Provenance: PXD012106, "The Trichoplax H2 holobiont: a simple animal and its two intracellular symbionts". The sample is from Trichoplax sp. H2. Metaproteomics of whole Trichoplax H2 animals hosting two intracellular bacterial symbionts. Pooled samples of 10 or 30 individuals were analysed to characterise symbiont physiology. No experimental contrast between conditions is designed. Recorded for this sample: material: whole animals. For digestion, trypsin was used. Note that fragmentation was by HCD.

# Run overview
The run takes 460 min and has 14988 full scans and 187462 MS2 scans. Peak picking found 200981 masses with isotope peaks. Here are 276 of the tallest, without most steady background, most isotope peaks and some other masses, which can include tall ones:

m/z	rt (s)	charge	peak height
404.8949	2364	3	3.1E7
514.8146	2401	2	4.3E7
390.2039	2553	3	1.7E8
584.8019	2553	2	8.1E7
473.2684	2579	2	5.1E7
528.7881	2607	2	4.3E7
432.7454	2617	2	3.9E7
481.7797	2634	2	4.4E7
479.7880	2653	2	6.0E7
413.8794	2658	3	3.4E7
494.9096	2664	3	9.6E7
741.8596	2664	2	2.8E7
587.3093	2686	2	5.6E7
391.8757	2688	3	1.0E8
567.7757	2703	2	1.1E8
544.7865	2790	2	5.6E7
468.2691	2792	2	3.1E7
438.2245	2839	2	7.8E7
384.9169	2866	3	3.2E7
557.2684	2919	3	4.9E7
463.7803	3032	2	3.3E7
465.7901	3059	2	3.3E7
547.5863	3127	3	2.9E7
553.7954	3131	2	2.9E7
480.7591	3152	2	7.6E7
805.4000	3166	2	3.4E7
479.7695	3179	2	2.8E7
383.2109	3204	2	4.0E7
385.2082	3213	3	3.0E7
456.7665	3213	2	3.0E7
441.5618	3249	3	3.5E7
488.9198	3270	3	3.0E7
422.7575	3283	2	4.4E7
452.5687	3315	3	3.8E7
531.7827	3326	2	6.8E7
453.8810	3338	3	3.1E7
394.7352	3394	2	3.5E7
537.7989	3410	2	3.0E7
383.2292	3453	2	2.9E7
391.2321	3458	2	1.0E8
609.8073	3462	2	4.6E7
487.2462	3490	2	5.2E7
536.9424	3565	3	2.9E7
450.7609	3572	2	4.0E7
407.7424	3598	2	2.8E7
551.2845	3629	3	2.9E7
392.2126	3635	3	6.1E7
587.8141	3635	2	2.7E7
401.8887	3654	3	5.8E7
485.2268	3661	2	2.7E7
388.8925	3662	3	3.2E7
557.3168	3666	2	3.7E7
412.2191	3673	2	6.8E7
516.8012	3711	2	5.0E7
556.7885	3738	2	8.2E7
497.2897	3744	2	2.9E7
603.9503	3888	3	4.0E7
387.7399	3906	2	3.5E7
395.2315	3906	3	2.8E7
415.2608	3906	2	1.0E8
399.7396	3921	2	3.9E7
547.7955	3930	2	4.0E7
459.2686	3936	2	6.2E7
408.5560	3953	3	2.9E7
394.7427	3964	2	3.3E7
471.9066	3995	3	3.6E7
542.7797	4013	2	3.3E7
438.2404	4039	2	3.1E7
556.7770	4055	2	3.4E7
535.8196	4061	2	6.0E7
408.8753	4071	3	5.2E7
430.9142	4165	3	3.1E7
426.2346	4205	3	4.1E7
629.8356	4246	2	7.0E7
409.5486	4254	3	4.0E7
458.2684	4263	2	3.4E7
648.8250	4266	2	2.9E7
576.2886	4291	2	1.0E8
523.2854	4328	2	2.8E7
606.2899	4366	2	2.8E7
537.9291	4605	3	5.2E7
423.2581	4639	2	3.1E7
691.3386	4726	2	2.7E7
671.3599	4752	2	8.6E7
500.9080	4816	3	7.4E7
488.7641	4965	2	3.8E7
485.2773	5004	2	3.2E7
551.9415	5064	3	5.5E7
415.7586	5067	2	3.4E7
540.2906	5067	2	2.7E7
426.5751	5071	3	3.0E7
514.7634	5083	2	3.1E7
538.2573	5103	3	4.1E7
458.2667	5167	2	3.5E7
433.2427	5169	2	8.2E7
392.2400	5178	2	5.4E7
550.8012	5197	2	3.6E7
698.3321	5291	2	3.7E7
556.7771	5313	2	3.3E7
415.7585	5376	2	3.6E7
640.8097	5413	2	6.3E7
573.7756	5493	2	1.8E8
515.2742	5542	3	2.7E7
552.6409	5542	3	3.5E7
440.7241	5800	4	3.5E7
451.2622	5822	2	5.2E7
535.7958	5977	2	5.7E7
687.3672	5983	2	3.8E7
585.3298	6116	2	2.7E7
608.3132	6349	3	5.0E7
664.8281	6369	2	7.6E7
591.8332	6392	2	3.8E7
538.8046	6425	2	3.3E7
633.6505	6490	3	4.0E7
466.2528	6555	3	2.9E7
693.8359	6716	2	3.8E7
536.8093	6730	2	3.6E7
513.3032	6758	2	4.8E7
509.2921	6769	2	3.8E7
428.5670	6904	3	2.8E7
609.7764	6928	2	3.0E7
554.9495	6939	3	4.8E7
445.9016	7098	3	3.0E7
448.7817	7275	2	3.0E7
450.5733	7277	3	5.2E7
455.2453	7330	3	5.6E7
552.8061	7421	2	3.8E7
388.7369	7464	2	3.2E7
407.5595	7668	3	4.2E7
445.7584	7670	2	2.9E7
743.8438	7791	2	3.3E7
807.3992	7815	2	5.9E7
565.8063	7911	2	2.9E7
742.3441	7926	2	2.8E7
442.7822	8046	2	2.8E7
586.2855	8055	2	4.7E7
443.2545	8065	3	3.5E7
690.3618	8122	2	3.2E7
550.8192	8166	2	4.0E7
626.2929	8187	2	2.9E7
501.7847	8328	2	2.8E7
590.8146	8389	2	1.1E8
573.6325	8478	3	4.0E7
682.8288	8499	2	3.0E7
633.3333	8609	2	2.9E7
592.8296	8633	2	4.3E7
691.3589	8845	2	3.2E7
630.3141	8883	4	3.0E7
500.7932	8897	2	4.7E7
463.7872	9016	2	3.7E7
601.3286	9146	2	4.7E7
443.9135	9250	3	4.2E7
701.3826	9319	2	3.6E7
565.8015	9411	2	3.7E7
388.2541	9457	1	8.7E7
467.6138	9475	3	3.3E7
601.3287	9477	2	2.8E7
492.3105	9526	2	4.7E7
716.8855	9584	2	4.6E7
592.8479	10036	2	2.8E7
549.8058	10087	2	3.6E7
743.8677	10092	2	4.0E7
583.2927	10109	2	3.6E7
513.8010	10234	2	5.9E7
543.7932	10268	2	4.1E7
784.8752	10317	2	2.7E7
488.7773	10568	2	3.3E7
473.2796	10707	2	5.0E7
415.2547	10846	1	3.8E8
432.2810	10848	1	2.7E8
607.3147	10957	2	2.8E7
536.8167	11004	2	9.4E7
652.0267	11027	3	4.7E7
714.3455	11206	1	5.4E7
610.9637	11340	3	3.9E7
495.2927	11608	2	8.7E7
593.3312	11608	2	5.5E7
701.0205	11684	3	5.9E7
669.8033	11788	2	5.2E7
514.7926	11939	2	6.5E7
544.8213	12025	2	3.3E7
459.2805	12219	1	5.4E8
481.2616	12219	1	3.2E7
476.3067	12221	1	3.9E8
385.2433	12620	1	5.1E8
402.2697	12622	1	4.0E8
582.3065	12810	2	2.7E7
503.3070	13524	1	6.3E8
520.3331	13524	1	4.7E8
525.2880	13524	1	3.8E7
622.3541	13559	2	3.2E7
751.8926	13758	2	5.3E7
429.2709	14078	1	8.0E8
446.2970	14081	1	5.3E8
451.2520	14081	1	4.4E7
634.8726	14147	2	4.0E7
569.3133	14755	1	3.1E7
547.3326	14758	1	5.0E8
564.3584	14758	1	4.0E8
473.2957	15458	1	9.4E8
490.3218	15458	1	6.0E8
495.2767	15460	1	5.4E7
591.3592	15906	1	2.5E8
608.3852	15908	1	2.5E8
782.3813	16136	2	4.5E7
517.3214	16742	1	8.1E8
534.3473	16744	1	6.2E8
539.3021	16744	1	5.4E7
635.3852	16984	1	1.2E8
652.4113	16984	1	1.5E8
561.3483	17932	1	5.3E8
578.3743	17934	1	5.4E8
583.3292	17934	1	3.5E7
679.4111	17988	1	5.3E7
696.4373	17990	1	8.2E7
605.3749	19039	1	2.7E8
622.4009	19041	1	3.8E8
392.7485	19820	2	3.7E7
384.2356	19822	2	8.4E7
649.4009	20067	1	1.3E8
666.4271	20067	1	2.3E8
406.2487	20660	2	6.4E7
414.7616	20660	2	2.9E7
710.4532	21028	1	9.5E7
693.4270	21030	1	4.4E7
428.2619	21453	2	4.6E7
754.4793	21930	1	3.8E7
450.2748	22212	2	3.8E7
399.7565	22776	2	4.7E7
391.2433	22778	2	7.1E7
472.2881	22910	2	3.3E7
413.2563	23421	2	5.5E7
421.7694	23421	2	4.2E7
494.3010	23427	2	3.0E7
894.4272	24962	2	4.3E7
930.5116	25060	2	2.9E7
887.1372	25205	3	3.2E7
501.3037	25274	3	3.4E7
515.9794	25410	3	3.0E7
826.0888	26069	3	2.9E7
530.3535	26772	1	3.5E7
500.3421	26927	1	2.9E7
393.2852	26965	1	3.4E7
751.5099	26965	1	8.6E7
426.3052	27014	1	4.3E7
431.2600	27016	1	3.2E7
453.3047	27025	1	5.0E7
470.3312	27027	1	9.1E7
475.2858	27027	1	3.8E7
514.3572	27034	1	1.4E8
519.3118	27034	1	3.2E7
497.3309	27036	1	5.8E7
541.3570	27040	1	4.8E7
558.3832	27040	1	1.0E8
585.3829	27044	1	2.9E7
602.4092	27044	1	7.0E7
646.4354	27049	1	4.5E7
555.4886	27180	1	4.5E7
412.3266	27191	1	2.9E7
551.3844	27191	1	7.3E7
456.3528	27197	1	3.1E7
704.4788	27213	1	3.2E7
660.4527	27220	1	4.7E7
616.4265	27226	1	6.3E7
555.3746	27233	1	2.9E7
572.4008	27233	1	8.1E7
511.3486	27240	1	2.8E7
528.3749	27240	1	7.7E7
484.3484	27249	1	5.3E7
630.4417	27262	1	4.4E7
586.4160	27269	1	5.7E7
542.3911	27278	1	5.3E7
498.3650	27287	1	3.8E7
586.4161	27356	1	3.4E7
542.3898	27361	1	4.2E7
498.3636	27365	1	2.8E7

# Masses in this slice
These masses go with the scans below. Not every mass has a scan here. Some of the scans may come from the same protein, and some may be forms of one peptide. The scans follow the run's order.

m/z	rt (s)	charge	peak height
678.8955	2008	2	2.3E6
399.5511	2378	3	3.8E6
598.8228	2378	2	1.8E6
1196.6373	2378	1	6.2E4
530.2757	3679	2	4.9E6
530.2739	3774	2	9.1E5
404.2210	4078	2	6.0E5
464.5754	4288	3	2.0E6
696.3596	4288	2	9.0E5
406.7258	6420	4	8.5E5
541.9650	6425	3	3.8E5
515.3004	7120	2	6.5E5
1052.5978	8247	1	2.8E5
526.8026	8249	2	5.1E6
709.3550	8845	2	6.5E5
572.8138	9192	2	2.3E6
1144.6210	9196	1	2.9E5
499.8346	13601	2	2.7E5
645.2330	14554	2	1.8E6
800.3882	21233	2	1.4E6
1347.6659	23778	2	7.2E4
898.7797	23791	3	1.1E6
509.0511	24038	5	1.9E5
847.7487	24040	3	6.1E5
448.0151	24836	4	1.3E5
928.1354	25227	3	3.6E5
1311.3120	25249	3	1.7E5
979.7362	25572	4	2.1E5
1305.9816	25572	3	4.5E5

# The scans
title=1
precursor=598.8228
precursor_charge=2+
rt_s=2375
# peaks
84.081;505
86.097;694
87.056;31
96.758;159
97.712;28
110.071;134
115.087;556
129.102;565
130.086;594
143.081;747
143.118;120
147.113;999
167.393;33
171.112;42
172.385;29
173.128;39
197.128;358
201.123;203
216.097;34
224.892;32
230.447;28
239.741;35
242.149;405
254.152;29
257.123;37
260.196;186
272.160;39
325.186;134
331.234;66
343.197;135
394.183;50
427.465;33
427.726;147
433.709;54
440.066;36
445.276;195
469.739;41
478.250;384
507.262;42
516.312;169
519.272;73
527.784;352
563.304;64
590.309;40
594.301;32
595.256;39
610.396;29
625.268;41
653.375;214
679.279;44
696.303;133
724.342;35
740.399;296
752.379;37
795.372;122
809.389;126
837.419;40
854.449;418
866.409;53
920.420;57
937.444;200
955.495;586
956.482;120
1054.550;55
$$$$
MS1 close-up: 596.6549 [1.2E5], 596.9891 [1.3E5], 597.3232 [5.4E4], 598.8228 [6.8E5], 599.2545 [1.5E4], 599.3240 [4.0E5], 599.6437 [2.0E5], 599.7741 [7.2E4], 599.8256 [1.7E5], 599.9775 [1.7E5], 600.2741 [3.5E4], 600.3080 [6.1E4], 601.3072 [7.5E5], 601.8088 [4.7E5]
Match: AAVTNSHANAIK [confident]
Protein: U2A'/phosphoprotein 32 family A C-terminal domain-containing protein (TRIADDRAFT_28604, B3S3U5, Trichoplax adhaerens)
Identified fragments: 147.113 y1 | 143.081 b2 | 86.097 imm. L/I | 130.086 y1-17 | 955.495 y9 | 129.102 y1-18 | 115.087 a2 | 84.081 imm. K-17 | 854.449 y8 | 242.149 b3 | 478.250 y9^2 | 527.784 y10^2 | 740.399 y7 | 653.375 y6 | 201.123 internal VT | 937.444 b10 | 445.276 y4 | 260.196 y2 | 516.312 y5 | 427.726 y8^2 | 343.197 b4 | 110.071 imm. H | 325.186 b4-18 | 143.118 internal AV-28 | 519.272 y10-17^2 | 331.234 y3 | 563.304 y11^2 | 920.420 b10-17 | 433.709 b9^2 | 866.409 b9 | 394.183 internal HANA | 171.112 internal AV | 469.739 y9-17^2 | 590.309 precursor-17^2 | 837.419 y8-17 | 272.160 internal AVT | 173.128 internal VT-28 | 257.123 internal ANA | 216.097 internal TN | 87.056 imm. N | 254.152 internal AVT-18

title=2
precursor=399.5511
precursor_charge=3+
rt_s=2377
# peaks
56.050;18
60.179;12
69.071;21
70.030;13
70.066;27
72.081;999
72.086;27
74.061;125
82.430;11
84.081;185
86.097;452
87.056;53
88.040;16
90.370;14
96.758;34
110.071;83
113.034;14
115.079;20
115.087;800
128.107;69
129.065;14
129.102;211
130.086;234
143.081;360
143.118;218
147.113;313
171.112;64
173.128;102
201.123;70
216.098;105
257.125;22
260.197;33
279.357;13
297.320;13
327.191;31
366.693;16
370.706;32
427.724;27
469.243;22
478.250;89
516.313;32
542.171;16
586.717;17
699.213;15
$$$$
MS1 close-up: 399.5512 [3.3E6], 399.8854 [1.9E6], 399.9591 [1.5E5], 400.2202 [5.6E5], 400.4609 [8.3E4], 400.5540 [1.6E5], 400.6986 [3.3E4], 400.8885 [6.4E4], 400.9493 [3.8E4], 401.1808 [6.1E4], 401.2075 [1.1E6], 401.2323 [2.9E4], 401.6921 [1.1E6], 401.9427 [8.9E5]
The same neutral mass as scan 1, at another charge and at about the same time. The peaks in common include scan 1's b2, y1, y2, y5, y8^2 and y9^2.
Match: AAVTNSHANAIK [confident]
Protein: U2A'/phosphoprotein 32 family A C-terminal domain-containing protein (TRIADDRAFT_28604, B3S3U5, Trichoplax adhaerens)
Identified fragments: 72.081 imm. V | 115.087 a2 | 86.097 imm. L/I | 143.081 b2 | 147.113 y1 | 130.086 y1-17 | 143.118 internal AV-28 | 129.102 y1-18 | 84.081 imm. K-17 | 74.061 y1^2 | 216.098 internal TN | 173.128 internal VT-28 | 478.250 y9^2 | 110.071 imm. H | 201.123 internal VT | 171.112 internal AV | 87.056 imm. N | 260.197 y2 | 370.706 y7^2 | 516.313 y5 | 327.191 y6^2 | 427.724 y8^2 | 469.243 y9-18^2 | 257.125 internal ANA

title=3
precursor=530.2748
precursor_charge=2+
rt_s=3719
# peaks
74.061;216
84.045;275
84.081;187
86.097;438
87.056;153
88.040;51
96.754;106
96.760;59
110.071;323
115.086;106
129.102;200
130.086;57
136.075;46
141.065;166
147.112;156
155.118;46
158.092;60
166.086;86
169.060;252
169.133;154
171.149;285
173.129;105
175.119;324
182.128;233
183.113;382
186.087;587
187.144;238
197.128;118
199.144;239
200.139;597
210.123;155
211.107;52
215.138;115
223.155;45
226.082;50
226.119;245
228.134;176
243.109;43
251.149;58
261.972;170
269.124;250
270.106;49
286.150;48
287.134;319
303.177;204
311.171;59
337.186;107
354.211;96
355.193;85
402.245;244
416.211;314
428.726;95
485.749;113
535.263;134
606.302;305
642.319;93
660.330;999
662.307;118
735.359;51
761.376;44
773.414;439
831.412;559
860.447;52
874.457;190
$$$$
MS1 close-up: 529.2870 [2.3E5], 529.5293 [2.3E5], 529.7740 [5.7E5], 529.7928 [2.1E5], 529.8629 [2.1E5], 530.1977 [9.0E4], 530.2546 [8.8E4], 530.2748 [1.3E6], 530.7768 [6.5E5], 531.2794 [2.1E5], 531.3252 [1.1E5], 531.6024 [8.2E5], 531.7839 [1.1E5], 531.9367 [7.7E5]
Match: ANTLEEVQR [confident]
Protein: U2A'/phosphoprotein 32 family A C-terminal domain-containing protein (TRIADDRAFT_28604, B3S3U5, Trichoplax adhaerens)
Identified fragments: 660.330 y5 | 186.087 b2 | 773.414 y6 | 86.097 imm. L/I | 175.119 y1 | 287.134 b3 | 84.045 imm. E-18 | 169.060 b2-17 | 269.124 b3-18 | 402.245 y3 | 74.061 imm. T | 303.177 y2 | 874.457 y7 | 87.056 imm. N | 485.749 y8-18^2 | 428.726 y7-18^2 | 642.319 y5-18 | 158.092 a2 | 270.106 b3-17 | 286.150 y2-17

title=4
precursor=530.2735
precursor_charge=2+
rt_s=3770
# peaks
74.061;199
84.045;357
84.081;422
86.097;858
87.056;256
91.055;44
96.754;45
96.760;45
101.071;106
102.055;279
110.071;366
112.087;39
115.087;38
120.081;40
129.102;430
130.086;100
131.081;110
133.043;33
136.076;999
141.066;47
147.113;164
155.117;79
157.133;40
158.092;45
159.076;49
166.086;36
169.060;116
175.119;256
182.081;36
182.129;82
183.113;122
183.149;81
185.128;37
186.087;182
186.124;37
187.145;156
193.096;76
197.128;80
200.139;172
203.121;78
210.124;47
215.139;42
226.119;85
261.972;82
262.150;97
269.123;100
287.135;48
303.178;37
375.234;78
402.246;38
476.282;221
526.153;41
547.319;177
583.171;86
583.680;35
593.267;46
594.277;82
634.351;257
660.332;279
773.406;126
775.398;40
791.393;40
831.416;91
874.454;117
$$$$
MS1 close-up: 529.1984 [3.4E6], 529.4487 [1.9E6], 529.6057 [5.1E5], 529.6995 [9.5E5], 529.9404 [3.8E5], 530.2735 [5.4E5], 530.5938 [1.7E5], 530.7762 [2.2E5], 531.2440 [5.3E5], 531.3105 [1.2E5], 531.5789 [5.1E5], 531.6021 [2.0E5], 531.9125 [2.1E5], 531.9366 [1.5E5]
Same precursor as scan 3. Shared peaks include scan 3's b2, b3, y1, y2, y3, y5, y6 and y7.
Match: ANTLEEVQR [confident]
Protein: U2A'/phosphoprotein 32 family A C-terminal domain-containing protein (TRIADDRAFT_28604, B3S3U5, Trichoplax adhaerens)
Identified fragments: 86.097 imm. L/I | 84.045 imm. E-18 | 102.055 imm. E | 660.332 y5 | 87.056 imm. N | 175.119 y1 | 74.061 imm. T | 186.087 b2 | 773.406 y6 | 874.454 y7 | 169.060 b2-17 | 101.071 imm. Q | 269.123 b3-18 | 287.135 b3 | 158.092 a2 | 112.087 imm. R-17 | 402.246 y3 | 303.178 y2

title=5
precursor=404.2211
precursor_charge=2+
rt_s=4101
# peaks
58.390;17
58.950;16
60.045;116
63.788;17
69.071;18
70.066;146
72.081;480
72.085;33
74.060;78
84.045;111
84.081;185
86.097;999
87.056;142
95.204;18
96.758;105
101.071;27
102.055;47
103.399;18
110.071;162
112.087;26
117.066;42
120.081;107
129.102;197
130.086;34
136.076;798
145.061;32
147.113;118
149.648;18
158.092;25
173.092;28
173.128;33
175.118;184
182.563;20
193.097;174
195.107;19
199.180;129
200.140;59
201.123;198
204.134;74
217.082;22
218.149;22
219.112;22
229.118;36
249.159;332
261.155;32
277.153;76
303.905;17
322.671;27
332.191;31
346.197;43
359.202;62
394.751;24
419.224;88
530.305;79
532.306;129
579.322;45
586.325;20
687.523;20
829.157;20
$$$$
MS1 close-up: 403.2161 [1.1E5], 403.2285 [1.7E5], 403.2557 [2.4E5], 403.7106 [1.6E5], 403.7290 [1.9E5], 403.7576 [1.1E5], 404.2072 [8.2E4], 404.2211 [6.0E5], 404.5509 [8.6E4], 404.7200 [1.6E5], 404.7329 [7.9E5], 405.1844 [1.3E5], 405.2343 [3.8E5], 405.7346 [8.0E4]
Match: LFAGSQGK [fairly confident]
Protein: U2A'/phosphoprotein 32 family A C-terminal domain-containing protein (TRIADDRAFT_28604, B3S3U5, Trichoplax adhaerens)
Identified fragments: 86.097 imm. L/I | 129.102 y1-18 | 84.081 imm. K-17 | 147.113 y1 | 60.045 imm. S | 84.045 imm. Q-17 | 120.081 imm. F | 419.224 y4 | 204.134 y2 | 130.086 y1-17 | 261.155 b2 | 332.191 b3 | 101.071 imm. Q

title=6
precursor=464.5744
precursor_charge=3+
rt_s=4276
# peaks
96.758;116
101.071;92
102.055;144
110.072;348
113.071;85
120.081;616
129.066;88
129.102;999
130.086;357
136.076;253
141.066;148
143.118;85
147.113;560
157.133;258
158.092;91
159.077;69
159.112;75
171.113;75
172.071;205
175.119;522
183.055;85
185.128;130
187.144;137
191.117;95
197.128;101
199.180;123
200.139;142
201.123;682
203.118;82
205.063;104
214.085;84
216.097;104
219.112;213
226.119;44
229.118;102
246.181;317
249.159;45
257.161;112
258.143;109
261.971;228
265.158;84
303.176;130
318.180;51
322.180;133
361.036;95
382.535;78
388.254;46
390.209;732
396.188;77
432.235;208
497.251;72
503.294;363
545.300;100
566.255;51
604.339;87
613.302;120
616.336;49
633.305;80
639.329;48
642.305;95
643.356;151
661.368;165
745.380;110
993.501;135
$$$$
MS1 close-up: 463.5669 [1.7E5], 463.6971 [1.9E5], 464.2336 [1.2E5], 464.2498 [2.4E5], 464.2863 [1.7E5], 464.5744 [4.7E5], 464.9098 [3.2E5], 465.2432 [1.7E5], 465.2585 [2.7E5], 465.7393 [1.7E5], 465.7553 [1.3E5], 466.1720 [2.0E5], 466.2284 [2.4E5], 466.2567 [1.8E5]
Match: DIKDSTAGTLSQR [confident]
Protein: MPN domain-containing protein (TRIADDRAFT_23419, B3RVP1, Trichoplax adhaerens)
Identified fragments: 390.209 y3 | 201.123 a2 | 175.119 y1 | 503.294 y4 | 661.368 y6 | 643.356 y6-18 | 322.180 y6-18^2 | 303.176 y2 | 229.118 b2 | 642.305 b6-18 | 101.071 imm. Q | 158.092 y1-17 | 604.339 y5

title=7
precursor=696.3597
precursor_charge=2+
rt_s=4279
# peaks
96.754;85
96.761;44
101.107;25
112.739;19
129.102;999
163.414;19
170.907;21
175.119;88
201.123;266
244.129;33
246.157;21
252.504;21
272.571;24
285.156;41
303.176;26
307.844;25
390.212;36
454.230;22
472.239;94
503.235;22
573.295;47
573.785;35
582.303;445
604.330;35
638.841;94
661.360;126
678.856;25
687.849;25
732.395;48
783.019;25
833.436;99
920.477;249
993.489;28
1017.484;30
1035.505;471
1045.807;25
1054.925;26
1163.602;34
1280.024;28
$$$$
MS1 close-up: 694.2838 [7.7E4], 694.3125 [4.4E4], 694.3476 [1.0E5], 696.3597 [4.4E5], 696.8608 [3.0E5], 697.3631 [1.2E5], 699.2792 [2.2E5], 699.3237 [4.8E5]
Same neutral mass as scan 6, at another charge and at about the same time. Recurring here: that scan's y1, y2, y3, y5 and y6.
Match: DIKDSTAGTLSQR [confident]
Protein: MPN domain-containing protein (TRIADDRAFT_23419, B3RVP1, Trichoplax adhaerens)
Identified fragments: 1035.505 y10 | 582.303 y11^2 | 201.123 a2 | 920.477 y9 | 661.360 y6 | 833.436 y8 | 472.239 b4 | 638.841 y12^2 | 175.119 y1 | 732.395 y7 | 573.295 y11-18^2 | 390.212 y3 | 604.330 y5 | 573.785 y11-17^2 | 1163.602 y11 | 244.129 internal KD | 1017.484 y10-18 | 303.176 y2 | 101.107 imm. K | 687.849 precursor-17^2 | 454.230 b4-18

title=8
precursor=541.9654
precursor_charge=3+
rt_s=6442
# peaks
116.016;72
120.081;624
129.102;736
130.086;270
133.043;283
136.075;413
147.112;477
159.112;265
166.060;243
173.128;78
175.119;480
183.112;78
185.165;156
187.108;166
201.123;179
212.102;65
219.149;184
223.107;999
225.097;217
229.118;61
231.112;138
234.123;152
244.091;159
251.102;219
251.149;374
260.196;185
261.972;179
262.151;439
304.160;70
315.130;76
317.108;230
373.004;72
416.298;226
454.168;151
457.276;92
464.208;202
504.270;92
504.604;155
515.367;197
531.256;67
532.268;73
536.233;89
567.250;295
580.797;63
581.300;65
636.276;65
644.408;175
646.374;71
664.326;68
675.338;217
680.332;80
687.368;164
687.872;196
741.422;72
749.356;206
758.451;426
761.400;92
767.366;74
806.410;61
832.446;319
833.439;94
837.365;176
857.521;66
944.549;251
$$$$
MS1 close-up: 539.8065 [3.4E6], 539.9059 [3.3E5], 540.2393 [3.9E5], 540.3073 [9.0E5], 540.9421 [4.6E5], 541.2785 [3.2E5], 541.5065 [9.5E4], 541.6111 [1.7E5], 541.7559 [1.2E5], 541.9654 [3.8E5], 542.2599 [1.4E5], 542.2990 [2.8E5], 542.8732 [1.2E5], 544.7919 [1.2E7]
Match: IHSNDISVNEVLKR [confident]
Protein: MPN domain-containing protein (TRIADDRAFT_23419, B3RVP1, Trichoplax adhaerens)
Identified fragments: 175.119 y1 | 758.451 y6 | 251.149 b2 | 567.250 b5 | 944.549 y8 | 317.108 internal SND | 416.298 y3 | 749.356 b7-18 | 515.367 y4 | 687.872 y12^2 M+1 | 644.408 y5 | 687.368 y12^2 | 504.604 y13^3 M+1 | 454.168 internal HSND | 504.270 y13^3 | 680.332 b6 | 767.366 b7 | 741.422 y6-17 | 857.521 y7

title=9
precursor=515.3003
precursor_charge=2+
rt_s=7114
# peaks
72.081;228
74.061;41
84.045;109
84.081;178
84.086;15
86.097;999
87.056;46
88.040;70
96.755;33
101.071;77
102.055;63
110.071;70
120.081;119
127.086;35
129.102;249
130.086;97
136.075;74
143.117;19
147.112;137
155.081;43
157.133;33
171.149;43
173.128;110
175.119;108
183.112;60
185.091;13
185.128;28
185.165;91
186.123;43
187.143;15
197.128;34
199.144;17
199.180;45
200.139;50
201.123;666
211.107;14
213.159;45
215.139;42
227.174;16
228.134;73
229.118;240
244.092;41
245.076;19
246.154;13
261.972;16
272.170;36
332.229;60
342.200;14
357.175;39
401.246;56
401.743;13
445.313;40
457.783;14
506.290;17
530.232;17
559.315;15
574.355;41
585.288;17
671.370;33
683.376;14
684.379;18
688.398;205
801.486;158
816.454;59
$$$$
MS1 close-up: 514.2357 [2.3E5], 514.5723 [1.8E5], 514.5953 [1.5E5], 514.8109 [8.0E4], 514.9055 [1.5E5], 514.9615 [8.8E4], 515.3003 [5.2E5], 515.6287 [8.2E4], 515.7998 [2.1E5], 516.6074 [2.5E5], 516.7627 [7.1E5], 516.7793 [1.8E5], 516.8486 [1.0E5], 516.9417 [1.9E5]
Match: DLLNEIGKK [confident]
Protein: U2A'/phosphoprotein 32 family A C-terminal domain-containing protein (TRIADDRAFT_28604, B3S3U5, Trichoplax adhaerens)
Identified fragments: 86.097 imm. L/I | 201.123 a2 | 129.102 y1-18 | 229.118 b2 | 688.398 y6 | 84.081 imm. K-17 | 801.486 y7 | 147.112 y1 | 84.045 imm. E-18 | 130.086 y1-17 | 228.134 internal LN | 88.040 a1 | 102.055 imm. E | 332.229 y3 | 401.246 y7^2 | 200.139 internal LN-28 | 87.056 imm. N | 199.180 internal LL-28 | 186.123 internal GK | 574.355 y5 | 244.092 internal NE | 445.313 y4 | 357.175 internal LNE | 671.370 y6-17 | 585.288 b5 | 506.290 precursor-18^2 | 227.174 internal LL | 342.200 b3 | 211.107 b2-18 | 457.783 y8^2

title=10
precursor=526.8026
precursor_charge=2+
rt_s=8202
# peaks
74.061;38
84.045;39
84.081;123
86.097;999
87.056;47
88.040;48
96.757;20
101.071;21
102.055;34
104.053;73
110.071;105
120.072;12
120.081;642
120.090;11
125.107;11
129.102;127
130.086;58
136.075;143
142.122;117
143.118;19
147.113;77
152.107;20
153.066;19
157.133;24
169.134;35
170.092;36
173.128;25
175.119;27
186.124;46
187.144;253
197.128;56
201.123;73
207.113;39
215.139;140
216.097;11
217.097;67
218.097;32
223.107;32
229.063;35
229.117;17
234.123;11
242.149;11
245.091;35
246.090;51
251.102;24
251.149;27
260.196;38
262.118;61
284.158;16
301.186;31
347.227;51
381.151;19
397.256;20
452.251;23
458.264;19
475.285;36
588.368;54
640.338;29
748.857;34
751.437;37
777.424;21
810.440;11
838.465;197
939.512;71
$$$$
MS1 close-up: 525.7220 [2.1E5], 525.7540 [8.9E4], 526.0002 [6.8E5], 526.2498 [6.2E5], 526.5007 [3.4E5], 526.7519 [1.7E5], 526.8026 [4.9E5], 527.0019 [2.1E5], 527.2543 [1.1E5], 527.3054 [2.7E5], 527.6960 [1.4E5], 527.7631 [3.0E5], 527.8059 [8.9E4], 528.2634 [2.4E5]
Match: ITSYLQSLK [confident]
Protein: MPN domain-containing protein (TRIADDRAFT_23419, B3RVP1, Trichoplax adhaerens)
Identified fragments: 86.097 imm. L/I | 187.144 a2 | 838.465 y7 | 136.075 imm. Y | 215.139 b2 | 129.102 y1-18 | 84.081 imm. K-17 | 147.113 y1 | 201.123 internal SL | 939.512 y8 | 130.086 y1-17 | 197.128 b2-18 | 588.368 y5 | 347.227 y3 | 84.045 imm. Q-17 | 260.196 y2 | 74.061 imm. T | 751.437 y6 | 475.285 y4 | 223.107 internal SY-28 | 173.128 internal SL-28 | 251.102 internal SY | 101.071 imm. Q | 458.264 y4-17 | 284.158 b3-18 | 242.149 internal LQ | 216.097 internal QS

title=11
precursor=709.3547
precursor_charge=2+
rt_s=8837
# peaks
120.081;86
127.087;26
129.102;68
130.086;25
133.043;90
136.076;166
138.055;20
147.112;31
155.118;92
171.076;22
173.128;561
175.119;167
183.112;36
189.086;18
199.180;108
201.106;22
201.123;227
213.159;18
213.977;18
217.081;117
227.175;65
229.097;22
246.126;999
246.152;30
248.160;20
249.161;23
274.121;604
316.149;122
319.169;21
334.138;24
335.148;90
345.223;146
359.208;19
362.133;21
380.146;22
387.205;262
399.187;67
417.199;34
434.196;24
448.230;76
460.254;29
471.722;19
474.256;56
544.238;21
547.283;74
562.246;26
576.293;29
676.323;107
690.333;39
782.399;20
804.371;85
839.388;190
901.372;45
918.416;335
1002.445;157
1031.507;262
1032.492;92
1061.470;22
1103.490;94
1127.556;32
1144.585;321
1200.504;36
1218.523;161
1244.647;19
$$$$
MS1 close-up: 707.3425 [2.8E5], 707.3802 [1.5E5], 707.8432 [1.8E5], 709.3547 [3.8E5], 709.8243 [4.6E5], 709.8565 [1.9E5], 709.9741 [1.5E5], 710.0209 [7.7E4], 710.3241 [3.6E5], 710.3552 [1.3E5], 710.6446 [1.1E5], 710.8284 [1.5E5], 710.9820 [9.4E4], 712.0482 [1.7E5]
Match: C(cam)ILLNNNQLC(cam)R [confident]
Protein: U2A'/phosphoprotein 32 family A C-terminal domain-containing protein (TRIADDRAFT_28604, B3S3U5, Trichoplax adhaerens)
Identified fragments: 246.126 a2 | 274.121 b2 | 918.416 y7 | 1144.585 y9 | 1031.507 y8 | 387.205 b3 | 175.119 y1 | 199.180 internal IL-28 | 133.043 a1 | 335.148 y2 | 804.371 y6 | 448.230 y3 | 227.175 internal IL | 690.333 y5 | 1127.556 y9-17 | 576.293 y4 | 359.208 a3

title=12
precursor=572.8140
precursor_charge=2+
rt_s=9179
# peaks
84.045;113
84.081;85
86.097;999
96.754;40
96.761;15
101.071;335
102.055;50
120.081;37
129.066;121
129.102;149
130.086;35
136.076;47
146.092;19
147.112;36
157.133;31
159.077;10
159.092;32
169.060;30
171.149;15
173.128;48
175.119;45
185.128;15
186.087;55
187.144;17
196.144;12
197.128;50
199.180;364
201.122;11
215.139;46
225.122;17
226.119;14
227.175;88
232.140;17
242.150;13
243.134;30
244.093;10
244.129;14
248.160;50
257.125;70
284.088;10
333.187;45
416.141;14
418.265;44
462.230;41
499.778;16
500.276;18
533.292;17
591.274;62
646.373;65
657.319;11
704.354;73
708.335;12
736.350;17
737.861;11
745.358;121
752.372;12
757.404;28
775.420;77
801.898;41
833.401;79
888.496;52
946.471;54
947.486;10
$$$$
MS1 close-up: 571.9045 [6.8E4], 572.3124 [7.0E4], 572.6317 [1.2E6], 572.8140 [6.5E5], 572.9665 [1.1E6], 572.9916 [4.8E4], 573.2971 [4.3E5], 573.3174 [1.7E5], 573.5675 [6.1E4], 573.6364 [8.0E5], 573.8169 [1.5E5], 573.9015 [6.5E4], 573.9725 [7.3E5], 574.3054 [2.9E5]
Match: GAQLELDGITK [confident]
Protein: MPN domain-containing protein (TRIADDRAFT_23419, B3RVP1, Trichoplax adhaerens)
Identified fragments: 86.097 imm. L/I | 101.071 a2 | 129.102 y1-18 | 129.066 b2 | 84.045 imm. E-18 | 84.081 imm. K-17 | 775.420 y7 | 257.125 b3 | 646.373 y6 | 888.496 y8 | 102.055 imm. E | 197.128 internal IT-18 | 248.160 y2 | 215.139 internal IT | 418.265 y4 | 147.112 y1 | 130.086 y1-17 | 243.134 internal LE | 757.404 y7-18 | 500.276 y9-18^2 M+1 | 533.292 y5 | 225.122 internal LE-18 | 187.144 internal IT-28 | 499.778 y9-18^2 | 242.150 internal QL
Likely interfering peptide: ILGQDDKIELEETGR/3 at m/z 572.63, with 175.119 y1 | 227.175 b2 | 232.140 y2 | 333.187 y3 | 462.230 y4 | 591.274 y5 | 704.354 y6 | 833.401 y7

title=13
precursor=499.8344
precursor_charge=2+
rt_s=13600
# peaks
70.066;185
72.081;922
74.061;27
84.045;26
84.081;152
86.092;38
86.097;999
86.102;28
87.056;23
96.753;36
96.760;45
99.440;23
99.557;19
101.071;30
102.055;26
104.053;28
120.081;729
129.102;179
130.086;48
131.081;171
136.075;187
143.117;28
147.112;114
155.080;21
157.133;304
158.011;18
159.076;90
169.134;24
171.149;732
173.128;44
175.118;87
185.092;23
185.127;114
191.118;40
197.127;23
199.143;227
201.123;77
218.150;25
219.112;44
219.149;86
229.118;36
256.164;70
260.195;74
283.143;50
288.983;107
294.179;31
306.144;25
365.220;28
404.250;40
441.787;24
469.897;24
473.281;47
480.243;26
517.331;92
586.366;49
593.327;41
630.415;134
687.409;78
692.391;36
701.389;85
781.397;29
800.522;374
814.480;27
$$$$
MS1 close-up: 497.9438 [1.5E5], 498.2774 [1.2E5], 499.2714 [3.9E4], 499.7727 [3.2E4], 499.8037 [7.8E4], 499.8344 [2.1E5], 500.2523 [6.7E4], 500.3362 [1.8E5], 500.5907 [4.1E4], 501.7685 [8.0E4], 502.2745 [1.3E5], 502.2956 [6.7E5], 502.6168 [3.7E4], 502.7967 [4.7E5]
Match: VVGILLGSLK [confident]
Protein: MPN domain-containing protein (TRIADDRAFT_23419, B3RVP1, Trichoplax adhaerens)
Identified fragments: 86.097 imm. L/I | 72.081 imm. V | 171.149 a2 | 800.522 y8 | 199.143 b2 | 129.102 y1-18 | 84.081 imm. K-17 | 630.415 y6 | 147.112 y1 | 517.331 y5 | 201.123 internal SL | 260.195 y2 | 256.164 b3 | 130.086 y1-17 | 173.128 internal SL-28 | 404.250 y4 | 441.787 y9-17^2

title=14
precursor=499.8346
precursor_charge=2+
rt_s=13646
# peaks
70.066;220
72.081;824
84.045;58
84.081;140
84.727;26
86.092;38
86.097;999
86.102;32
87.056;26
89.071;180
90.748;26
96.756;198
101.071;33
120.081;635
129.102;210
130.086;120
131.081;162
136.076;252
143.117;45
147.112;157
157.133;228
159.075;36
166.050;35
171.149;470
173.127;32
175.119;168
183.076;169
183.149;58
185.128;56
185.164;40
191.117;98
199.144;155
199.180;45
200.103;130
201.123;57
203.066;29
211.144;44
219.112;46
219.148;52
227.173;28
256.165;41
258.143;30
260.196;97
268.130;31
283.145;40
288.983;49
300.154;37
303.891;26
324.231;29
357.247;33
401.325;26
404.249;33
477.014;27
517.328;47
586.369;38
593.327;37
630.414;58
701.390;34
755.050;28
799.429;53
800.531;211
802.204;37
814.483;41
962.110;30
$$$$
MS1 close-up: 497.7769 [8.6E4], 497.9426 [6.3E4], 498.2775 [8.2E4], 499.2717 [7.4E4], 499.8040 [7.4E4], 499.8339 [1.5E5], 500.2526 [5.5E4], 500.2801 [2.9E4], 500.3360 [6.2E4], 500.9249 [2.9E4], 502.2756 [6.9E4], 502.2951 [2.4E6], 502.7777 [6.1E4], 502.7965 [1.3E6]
The same precursor as scan 13. Shared peaks include scan 13's b2, b3, y1, y2, y4, y5 and y6.
Match: VVGILLGSLK [confident]
Protein: MPN domain-containing protein (TRIADDRAFT_23419, B3RVP1, Trichoplax adhaerens)
Identified fragments: 86.097 imm. L/I | 72.081 imm. V | 171.149 a2 | 129.102 y1-18 | 147.112 y1 | 199.144 b2 | 84.081 imm. K-17 | 130.086 y1-17 | 260.196 y2 | 630.414 y6 | 201.123 internal SL | 517.328 y5 | 199.180 internal IL-28 | 256.165 b3 | 404.249 y4 | 173.127 internal SL-28 | 258.143 internal LGS | 227.173 internal IL

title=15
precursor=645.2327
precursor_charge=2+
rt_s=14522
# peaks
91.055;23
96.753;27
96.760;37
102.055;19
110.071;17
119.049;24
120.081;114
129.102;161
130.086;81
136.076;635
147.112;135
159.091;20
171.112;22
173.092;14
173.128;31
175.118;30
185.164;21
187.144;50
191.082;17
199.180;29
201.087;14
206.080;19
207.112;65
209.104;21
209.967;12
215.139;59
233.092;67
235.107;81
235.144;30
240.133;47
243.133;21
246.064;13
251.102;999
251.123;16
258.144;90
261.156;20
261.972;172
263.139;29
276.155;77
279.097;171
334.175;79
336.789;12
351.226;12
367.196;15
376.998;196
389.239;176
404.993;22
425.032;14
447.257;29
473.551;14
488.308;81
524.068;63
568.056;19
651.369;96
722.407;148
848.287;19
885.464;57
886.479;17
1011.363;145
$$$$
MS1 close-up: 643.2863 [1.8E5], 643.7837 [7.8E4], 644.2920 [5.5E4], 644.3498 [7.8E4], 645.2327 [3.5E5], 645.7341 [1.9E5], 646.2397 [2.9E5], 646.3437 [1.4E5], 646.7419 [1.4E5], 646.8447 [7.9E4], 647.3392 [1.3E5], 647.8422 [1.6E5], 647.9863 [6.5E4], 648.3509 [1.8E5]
Match: unidentified

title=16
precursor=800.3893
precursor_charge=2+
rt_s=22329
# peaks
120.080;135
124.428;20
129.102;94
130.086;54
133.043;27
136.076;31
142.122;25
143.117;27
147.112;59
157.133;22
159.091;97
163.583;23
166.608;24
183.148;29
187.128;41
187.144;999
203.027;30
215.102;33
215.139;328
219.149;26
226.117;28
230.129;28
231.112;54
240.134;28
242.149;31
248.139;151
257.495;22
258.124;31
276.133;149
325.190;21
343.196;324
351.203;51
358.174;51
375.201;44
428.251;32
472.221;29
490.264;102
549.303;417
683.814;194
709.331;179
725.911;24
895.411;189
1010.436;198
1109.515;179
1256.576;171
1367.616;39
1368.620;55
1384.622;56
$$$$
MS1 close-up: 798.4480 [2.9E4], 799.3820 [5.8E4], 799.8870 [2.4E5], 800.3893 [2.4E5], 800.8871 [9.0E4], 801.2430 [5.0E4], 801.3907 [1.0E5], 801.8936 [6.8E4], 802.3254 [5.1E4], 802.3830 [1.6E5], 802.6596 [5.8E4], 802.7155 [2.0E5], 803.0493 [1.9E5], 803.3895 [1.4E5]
Match: unidentified

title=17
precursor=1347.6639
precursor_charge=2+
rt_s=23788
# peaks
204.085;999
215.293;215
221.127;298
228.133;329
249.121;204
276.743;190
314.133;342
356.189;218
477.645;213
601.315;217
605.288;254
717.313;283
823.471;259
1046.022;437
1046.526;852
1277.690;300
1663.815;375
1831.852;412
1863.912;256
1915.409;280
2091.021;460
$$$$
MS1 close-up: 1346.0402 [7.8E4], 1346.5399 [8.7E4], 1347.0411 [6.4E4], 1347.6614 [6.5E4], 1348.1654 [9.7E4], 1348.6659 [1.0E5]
Match: TFENLPSEIGAEEPEEVGVEHLLR [tentative]
Protein: MPN domain-containing protein (TRIADDRAFT_23419, B3RVP1, Trichoplax adhaerens), if the peptide is right
Identified fragments: 1663.815 y15 | 314.133 internal PSE | 221.127 a2 | 823.471 y7 | 605.288 b5 | 249.121 b2

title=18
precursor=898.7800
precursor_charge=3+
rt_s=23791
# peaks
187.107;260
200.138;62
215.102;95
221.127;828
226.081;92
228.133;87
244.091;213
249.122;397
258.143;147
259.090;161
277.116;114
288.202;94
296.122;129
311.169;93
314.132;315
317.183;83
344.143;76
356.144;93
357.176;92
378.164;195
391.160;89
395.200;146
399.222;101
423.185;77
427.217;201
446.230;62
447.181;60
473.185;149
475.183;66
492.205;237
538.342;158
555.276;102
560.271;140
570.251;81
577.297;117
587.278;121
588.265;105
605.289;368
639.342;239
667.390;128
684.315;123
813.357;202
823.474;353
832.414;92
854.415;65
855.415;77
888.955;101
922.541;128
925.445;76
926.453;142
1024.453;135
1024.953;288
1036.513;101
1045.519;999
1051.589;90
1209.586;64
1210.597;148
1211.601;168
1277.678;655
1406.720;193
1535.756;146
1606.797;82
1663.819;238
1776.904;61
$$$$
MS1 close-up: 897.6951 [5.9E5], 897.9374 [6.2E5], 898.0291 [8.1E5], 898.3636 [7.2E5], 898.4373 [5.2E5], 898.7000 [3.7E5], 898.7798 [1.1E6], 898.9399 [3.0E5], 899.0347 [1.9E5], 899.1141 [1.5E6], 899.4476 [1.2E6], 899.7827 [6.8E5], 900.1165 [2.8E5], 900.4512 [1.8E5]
Match: TFENLPSEIGAEEPEEVGVEHLLR [confident]
Protein: MPN domain-containing protein (TRIADDRAFT_23419, B3RVP1, Trichoplax adhaerens)
Identified fragments: 1045.519 y19^2 | 221.127 a2 | 1277.678 y11 | 249.122 b2 | 605.289 b5 | 823.474 y7 | 314.132 internal PSE | 639.342 y11^2 | 1663.819 y15 | 492.205 b4 | 244.091 internal EN | 427.217 internal LPSE | 378.164 b3 | 1406.720 y12 | 259.090 internal EE | 538.342 y4 | 1535.756 y13 | 296.122 internal PSE-18 | 667.390 y5 | 922.541 y8 | 587.278 b5-18 | 577.297 a5 | 277.116 internal FE | 588.265 b5-17 | 555.276 internal PSEIGA | 1036.513 y19-18^2 | 888.955 y16^2 | 288.202 y2 | 356.144 internal EEP | 226.081 internal EN-18 | 357.176 internal ENL | 832.414 y15^2 | 1051.589 y9 | 391.160 internal FEN | 228.133 internal NL | 1606.797 y14 | 475.183 b4-17 | 200.138 internal NL-28 | 1776.904 y16
Likely interfering peptide: DVEEIGNLASQMLGYR/2 at m/z 897.94, with 215.102 b2 | 344.143 b3 | 395.200 y3 | 473.185 b4 | 854.415 y7 | 925.445 y8

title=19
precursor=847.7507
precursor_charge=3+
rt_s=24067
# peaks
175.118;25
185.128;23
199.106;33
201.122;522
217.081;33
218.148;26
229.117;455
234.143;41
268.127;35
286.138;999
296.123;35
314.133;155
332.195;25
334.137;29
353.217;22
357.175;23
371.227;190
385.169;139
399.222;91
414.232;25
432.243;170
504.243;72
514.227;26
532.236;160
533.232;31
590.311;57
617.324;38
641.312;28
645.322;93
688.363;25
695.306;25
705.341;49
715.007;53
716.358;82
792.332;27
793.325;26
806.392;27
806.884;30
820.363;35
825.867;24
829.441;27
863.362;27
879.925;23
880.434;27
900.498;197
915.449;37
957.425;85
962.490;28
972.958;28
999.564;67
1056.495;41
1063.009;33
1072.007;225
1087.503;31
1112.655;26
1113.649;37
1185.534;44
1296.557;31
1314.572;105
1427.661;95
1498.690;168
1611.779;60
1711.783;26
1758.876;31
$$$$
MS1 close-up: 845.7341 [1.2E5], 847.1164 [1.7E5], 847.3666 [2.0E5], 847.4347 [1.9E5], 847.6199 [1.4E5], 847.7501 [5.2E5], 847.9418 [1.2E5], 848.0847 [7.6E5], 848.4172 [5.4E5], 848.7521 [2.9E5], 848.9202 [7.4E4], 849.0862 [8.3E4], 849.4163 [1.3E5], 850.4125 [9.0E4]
Match: DLGIPTDAFIAIEEVHDDGTPTSK [confident]
Protein: MPN domain-containing protein (TRIADDRAFT_23419, B3RVP1, Trichoplax adhaerens)
Identified fragments: 286.138 b3 | 201.122 a2 | 229.117 b2 | 1072.007 y20^2 | 371.227 a4 | 432.243 y4 | 1498.690 y14 | 532.236 internal PTDAF | 314.133 internal PTD | 385.169 internal PTDA | 1314.572 y12 | 1427.661 y13 | 645.322 internal PTDAFI | 399.222 b4 | 957.425 y9 | 1611.779 y15 | 590.311 y6 | 705.341 y7 | 1185.534 y11 | 1056.495 y10 | 234.143 y2 | 915.449 y17^2 | 268.127 b3-18 | 296.123 internal PTD-18 | 820.363 y8 | 1063.009 y20-18^2 | 217.081 internal TD | 199.106 internal PT | 1296.557 y12-18 | 334.137 internal DAF | 972.958 y18^2 | 880.434 y16^2 M+1 | 806.392 y15^2 | 414.232 y4-18 | 332.195 internal AFI | 879.925 y16^2 | 357.175 internal GTPT | 185.128 internal IA

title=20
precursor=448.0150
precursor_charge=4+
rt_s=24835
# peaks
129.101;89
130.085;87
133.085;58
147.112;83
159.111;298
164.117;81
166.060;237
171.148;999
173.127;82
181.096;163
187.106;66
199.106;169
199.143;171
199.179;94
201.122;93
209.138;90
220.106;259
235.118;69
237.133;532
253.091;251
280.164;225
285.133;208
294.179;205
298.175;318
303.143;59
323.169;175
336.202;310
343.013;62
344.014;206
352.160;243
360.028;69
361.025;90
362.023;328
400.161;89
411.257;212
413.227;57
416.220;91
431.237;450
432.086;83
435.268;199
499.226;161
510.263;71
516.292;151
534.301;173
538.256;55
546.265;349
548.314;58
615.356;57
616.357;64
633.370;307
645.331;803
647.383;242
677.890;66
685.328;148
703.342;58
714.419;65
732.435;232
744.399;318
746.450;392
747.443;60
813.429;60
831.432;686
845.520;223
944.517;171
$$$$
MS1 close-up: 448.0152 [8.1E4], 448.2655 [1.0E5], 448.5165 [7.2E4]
Match: VVVHPTVLLSVVDHFK [confident]
Protein: MPN domain-containing protein (TRIADDRAFT_23419, B3RVP1, Trichoplax adhaerens)
Identified fragments: 171.148 a2 | 645.331 y5 | 831.432 y7 | 237.133 internal VH | 431.237 y3 | 546.265 y4 | 298.175 internal PTV | 744.399 y6 | 336.202 internal VVH | 633.370 b6 | 159.111 internal SV-28 | 253.091 internal DH | 352.160 internal VDH | 732.435 b7 | 280.164 internal PTV-18 | 845.520 b8 | 411.257 internal PTVL | 285.133 internal HF | 294.179 y2 | 435.268 b4 | 323.169 y5^2 | 199.143 b2 | 944.517 y8 | 199.106 internal PT | 181.096 internal PT-18 | 499.226 internal VDHF | 201.122 internal TV | 416.220 y7^2 | 209.138 internal VH-28 | 400.161 internal DHF | 129.101 y1-18 | 130.085 y1-17 | 147.112 y1 | 173.127 internal TV-28 | 235.118 internal HP | 677.890 y12^2 | 187.106 internal SV | 714.419 b7-18 | 813.429 y7-18 | 548.314 b15^3 | 615.356 b6-18 | 413.227 y3-18

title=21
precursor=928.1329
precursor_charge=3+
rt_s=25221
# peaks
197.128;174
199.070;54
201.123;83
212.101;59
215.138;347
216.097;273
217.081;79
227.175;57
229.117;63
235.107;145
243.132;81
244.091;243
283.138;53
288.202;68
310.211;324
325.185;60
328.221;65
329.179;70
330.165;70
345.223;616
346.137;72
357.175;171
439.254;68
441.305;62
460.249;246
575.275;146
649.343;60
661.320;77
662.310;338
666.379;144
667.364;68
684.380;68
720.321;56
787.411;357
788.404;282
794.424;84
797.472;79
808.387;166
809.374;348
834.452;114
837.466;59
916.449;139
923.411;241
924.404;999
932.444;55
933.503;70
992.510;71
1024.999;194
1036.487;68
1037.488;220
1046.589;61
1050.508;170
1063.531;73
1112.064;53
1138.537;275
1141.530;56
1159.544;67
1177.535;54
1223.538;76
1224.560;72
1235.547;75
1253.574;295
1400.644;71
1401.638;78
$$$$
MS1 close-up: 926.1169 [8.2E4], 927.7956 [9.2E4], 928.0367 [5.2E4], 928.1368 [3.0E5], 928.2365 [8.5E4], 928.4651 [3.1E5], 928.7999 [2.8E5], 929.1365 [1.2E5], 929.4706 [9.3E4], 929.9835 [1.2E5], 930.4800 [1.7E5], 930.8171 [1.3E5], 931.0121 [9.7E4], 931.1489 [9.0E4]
Match: ITILENLGATLDQFDTIDFSDN(deam)GIR [confident]
Protein: U2A'/phosphoprotein 32 family A C-terminal domain-containing protein (TRIADDRAFT_28604, B3S3U5, Trichoplax adhaerens)
Identified fragments: 924.404 y8 | 345.223 y3 | 809.374 y7 | 215.138 b2 | 662.310 y6 | 310.211 b3-18 | 1138.537 y10 | 216.097 internal EN-28 | 460.249 y4 | 244.091 internal EN | 1037.488 y9 | 197.128 b2-18 | 357.175 internal LEN | 575.275 y5 | 235.107 internal FS | 666.379 b6-18 | 201.123 internal LD-28 | 243.132 internal LE | 217.081 internal DT | 797.472 b7 | 1235.547 y11-18 | 330.165 internal TLD | 667.364 b6-17 | 288.202 y2 | 328.221 b3 | 229.117 internal LD | 441.305 b4 | 837.466 b8-17 | 227.175 internal IL | 199.070 internal DT-18

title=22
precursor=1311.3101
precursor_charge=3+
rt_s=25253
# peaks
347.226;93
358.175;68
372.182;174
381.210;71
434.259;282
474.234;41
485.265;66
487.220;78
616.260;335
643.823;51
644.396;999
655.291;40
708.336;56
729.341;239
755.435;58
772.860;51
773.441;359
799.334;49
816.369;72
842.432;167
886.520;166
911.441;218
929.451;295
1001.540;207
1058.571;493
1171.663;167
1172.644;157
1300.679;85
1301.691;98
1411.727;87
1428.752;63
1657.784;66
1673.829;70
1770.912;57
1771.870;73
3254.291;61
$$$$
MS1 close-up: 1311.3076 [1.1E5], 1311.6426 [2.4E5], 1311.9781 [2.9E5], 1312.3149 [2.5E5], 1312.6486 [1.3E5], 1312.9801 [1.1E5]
Match: IGSNLEDSLPM(ox)LEELILTC(cam)NNMQELGDIEPLSTVK [confident]
Protein: U2A'/phosphoprotein 32 family A C-terminal domain-containing protein (TRIADDRAFT_28604, B3S3U5, Trichoplax adhaerens)
Identified fragments: 644.396 y6 | 1058.571 y10 | 773.441 y7 | 616.260 internal PM(ox)LEE | 929.451 b9 | 434.259 y4 | 729.341 b7 | 911.441 b9-18 | 1001.540 y9 | 372.182 b4 | 1171.663 y11 | 886.520 y8 | 1301.691 y12 M+1 | 347.226 y3 | 1411.727 y13-17 | 1300.679 y12 | 487.220 internal PM(ox)LE | 1771.870 y31-18^2 | 816.369 b8 | 1673.829 y15 | 358.175 internal LPM(ox) | 485.265 b5 | 1657.784 b15 | 1428.752 y13 | 755.435 y7-18 | 1770.912 b16 | 799.334 b8-17

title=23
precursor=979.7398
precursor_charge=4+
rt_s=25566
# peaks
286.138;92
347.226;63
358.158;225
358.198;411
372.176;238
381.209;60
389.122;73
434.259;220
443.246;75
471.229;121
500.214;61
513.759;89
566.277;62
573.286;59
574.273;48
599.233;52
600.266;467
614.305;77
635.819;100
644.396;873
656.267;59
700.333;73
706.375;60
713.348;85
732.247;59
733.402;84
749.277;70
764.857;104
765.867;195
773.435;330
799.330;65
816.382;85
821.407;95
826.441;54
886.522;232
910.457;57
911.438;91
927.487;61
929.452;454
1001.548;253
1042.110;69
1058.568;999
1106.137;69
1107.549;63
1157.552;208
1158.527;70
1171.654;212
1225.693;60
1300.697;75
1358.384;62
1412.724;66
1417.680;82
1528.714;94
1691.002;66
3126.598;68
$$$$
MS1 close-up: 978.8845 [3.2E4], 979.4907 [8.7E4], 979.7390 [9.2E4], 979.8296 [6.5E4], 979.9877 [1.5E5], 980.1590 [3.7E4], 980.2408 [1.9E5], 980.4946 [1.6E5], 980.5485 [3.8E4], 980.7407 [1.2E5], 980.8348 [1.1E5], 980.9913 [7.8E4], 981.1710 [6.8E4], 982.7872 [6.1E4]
Against scan 22, this peptide measures about 15.98 Da lighter. Recurring here: scan 22's y4, y6, y7, y8, y9, y10, y11 and y12.
Match: IGSNLEDSLPMLEELILTC(cam)NNMQELGDIEPLSTVK [fairly confident]
Protein: U2A'/phosphoprotein 32 family A C-terminal domain-containing protein (TRIADDRAFT_28604, B3S3U5, Trichoplax adhaerens)
Identified fragments: 1058.568 y10 | 644.396 y6 | 600.266 internal PMLEE | 929.452 b9 | 773.435 y7 | 1001.548 y9 | 372.176 internal LEE | 886.522 y8 | 358.158 internal LED | 434.259 y4 | 1171.654 y11 | 1157.552 b11 | 471.229 internal PMLE | 1528.714 b14 | 286.138 internal LGD | 911.438 b9-18 | 713.348 internal PMLEEL | 1300.697 y12 | 389.122 internal C(cam)NN | 347.226 y3

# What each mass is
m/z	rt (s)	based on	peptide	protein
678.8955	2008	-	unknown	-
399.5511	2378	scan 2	AAVTNSHANAIK	U2A'/phosphoprotein 32 family A C-terminal domain-containing protein (B3S3U5)
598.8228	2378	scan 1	AAVTNSHANAIK	U2A'/phosphoprotein 32 family A C-terminal domain-containing protein (B3S3U5)
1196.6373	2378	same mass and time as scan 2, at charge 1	AAVTNSHANAIK	U2A'/phosphoprotein 32 family A C-terminal domain-containing protein (B3S3U5)
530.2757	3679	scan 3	ANTLEEVQR	U2A'/phosphoprotein 32 family A C-terminal domain-containing protein (B3S3U5)
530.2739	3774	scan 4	ANTLEEVQR	U2A'/phosphoprotein 32 family A C-terminal domain-containing protein (B3S3U5)
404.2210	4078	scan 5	LFAGSQGK	U2A'/phosphoprotein 32 family A C-terminal domain-containing protein (B3S3U5)
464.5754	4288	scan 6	DIKDSTAGTLSQR	MPN domain-containing protein (B3RVP1)
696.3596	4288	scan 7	DIKDSTAGTLSQR	MPN domain-containing protein (B3RVP1)
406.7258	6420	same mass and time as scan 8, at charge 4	IHSNDISVNEVLKR	MPN domain-containing protein (B3RVP1)
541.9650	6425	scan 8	IHSNDISVNEVLKR	MPN domain-containing protein (B3RVP1)
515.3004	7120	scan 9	DLLNEIGKK	U2A'/phosphoprotein 32 family A C-terminal domain-containing protein (B3S3U5)
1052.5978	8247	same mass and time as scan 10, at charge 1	ITSYLQSLK	MPN domain-containing protein (B3RVP1)
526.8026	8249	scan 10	ITSYLQSLK	MPN domain-containing protein (B3RVP1)
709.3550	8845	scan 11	C(cam)ILLNNNQLC(cam)R	U2A'/phosphoprotein 32 family A C-terminal domain-containing protein (B3S3U5)
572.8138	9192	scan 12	GAQLELDGITK	MPN domain-containing protein (B3RVP1)
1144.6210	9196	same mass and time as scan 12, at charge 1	GAQLELDGITK	MPN domain-containing protein (B3RVP1)
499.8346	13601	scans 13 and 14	VVGILLGSLK	MPN domain-containing protein (B3RVP1)
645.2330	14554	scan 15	unknown	-
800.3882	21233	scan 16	unknown	-
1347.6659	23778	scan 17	TFENLPSEIGAEEPEEVGVEHLLR (uncertain)	MPN domain-containing protein (B3RVP1), if the peptide is right
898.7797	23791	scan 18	TFENLPSEIGAEEPEEVGVEHLLR	MPN domain-containing protein (B3RVP1)
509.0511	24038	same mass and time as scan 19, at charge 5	DLGIPTDAFIAIEEVHDDGTPTSK	MPN domain-containing protein (B3RVP1)
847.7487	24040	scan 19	DLGIPTDAFIAIEEVHDDGTPTSK	MPN domain-containing protein (B3RVP1)
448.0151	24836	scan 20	VVVHPTVLLSVVDHFK	MPN domain-containing protein (B3RVP1)
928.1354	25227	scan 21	ITILENLGATLDQFDTIDFSDN(deam)GIR	U2A'/phosphoprotein 32 family A C-terminal domain-containing protein (B3S3U5)
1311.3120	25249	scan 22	IGSNLEDSLPM(ox)LEELILTC(cam)NNMQELGDIEPLSTVK	U2A'/phosphoprotein 32 family A C-terminal domain-containing protein (B3S3U5)
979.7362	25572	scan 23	IGSNLEDSLPMLEELILTC(cam)NNMQELGDIEPLSTVK	U2A'/phosphoprotein 32 family A C-terminal domain-containing protein (B3S3U5)
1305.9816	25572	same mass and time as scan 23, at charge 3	IGSNLEDSLPMLEELILTC(cam)NNMQELGDIEPLSTVK	U2A'/phosphoprotein 32 family A C-terminal domain-containing protein (B3S3U5)

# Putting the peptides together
- Scans 1, 2, 3, 4, 5, 9, 11, 21, 22 and 23: 7 peptides of U2A'/phosphoprotein 32 family A C-terminal domain-containing protein (TRIADDRAFT_28604, B3S3U5, Trichoplax adhaerens). These scans cover residues 31-55, 68-113, 161-177, 192-203 and 209-217 of its 251 residues.
- Scans 6, 7, 8, 10, 12, 13, 14, 18, 19 and 20: 8 peptides of MPN domain-containing protein (TRIADDRAFT_23419, B3RVP1, Trichoplax adhaerens). These scans cover residues 8-23, 30-39, 96-109 and 125-205 of its 311 residues. Scan 17 may belong here too.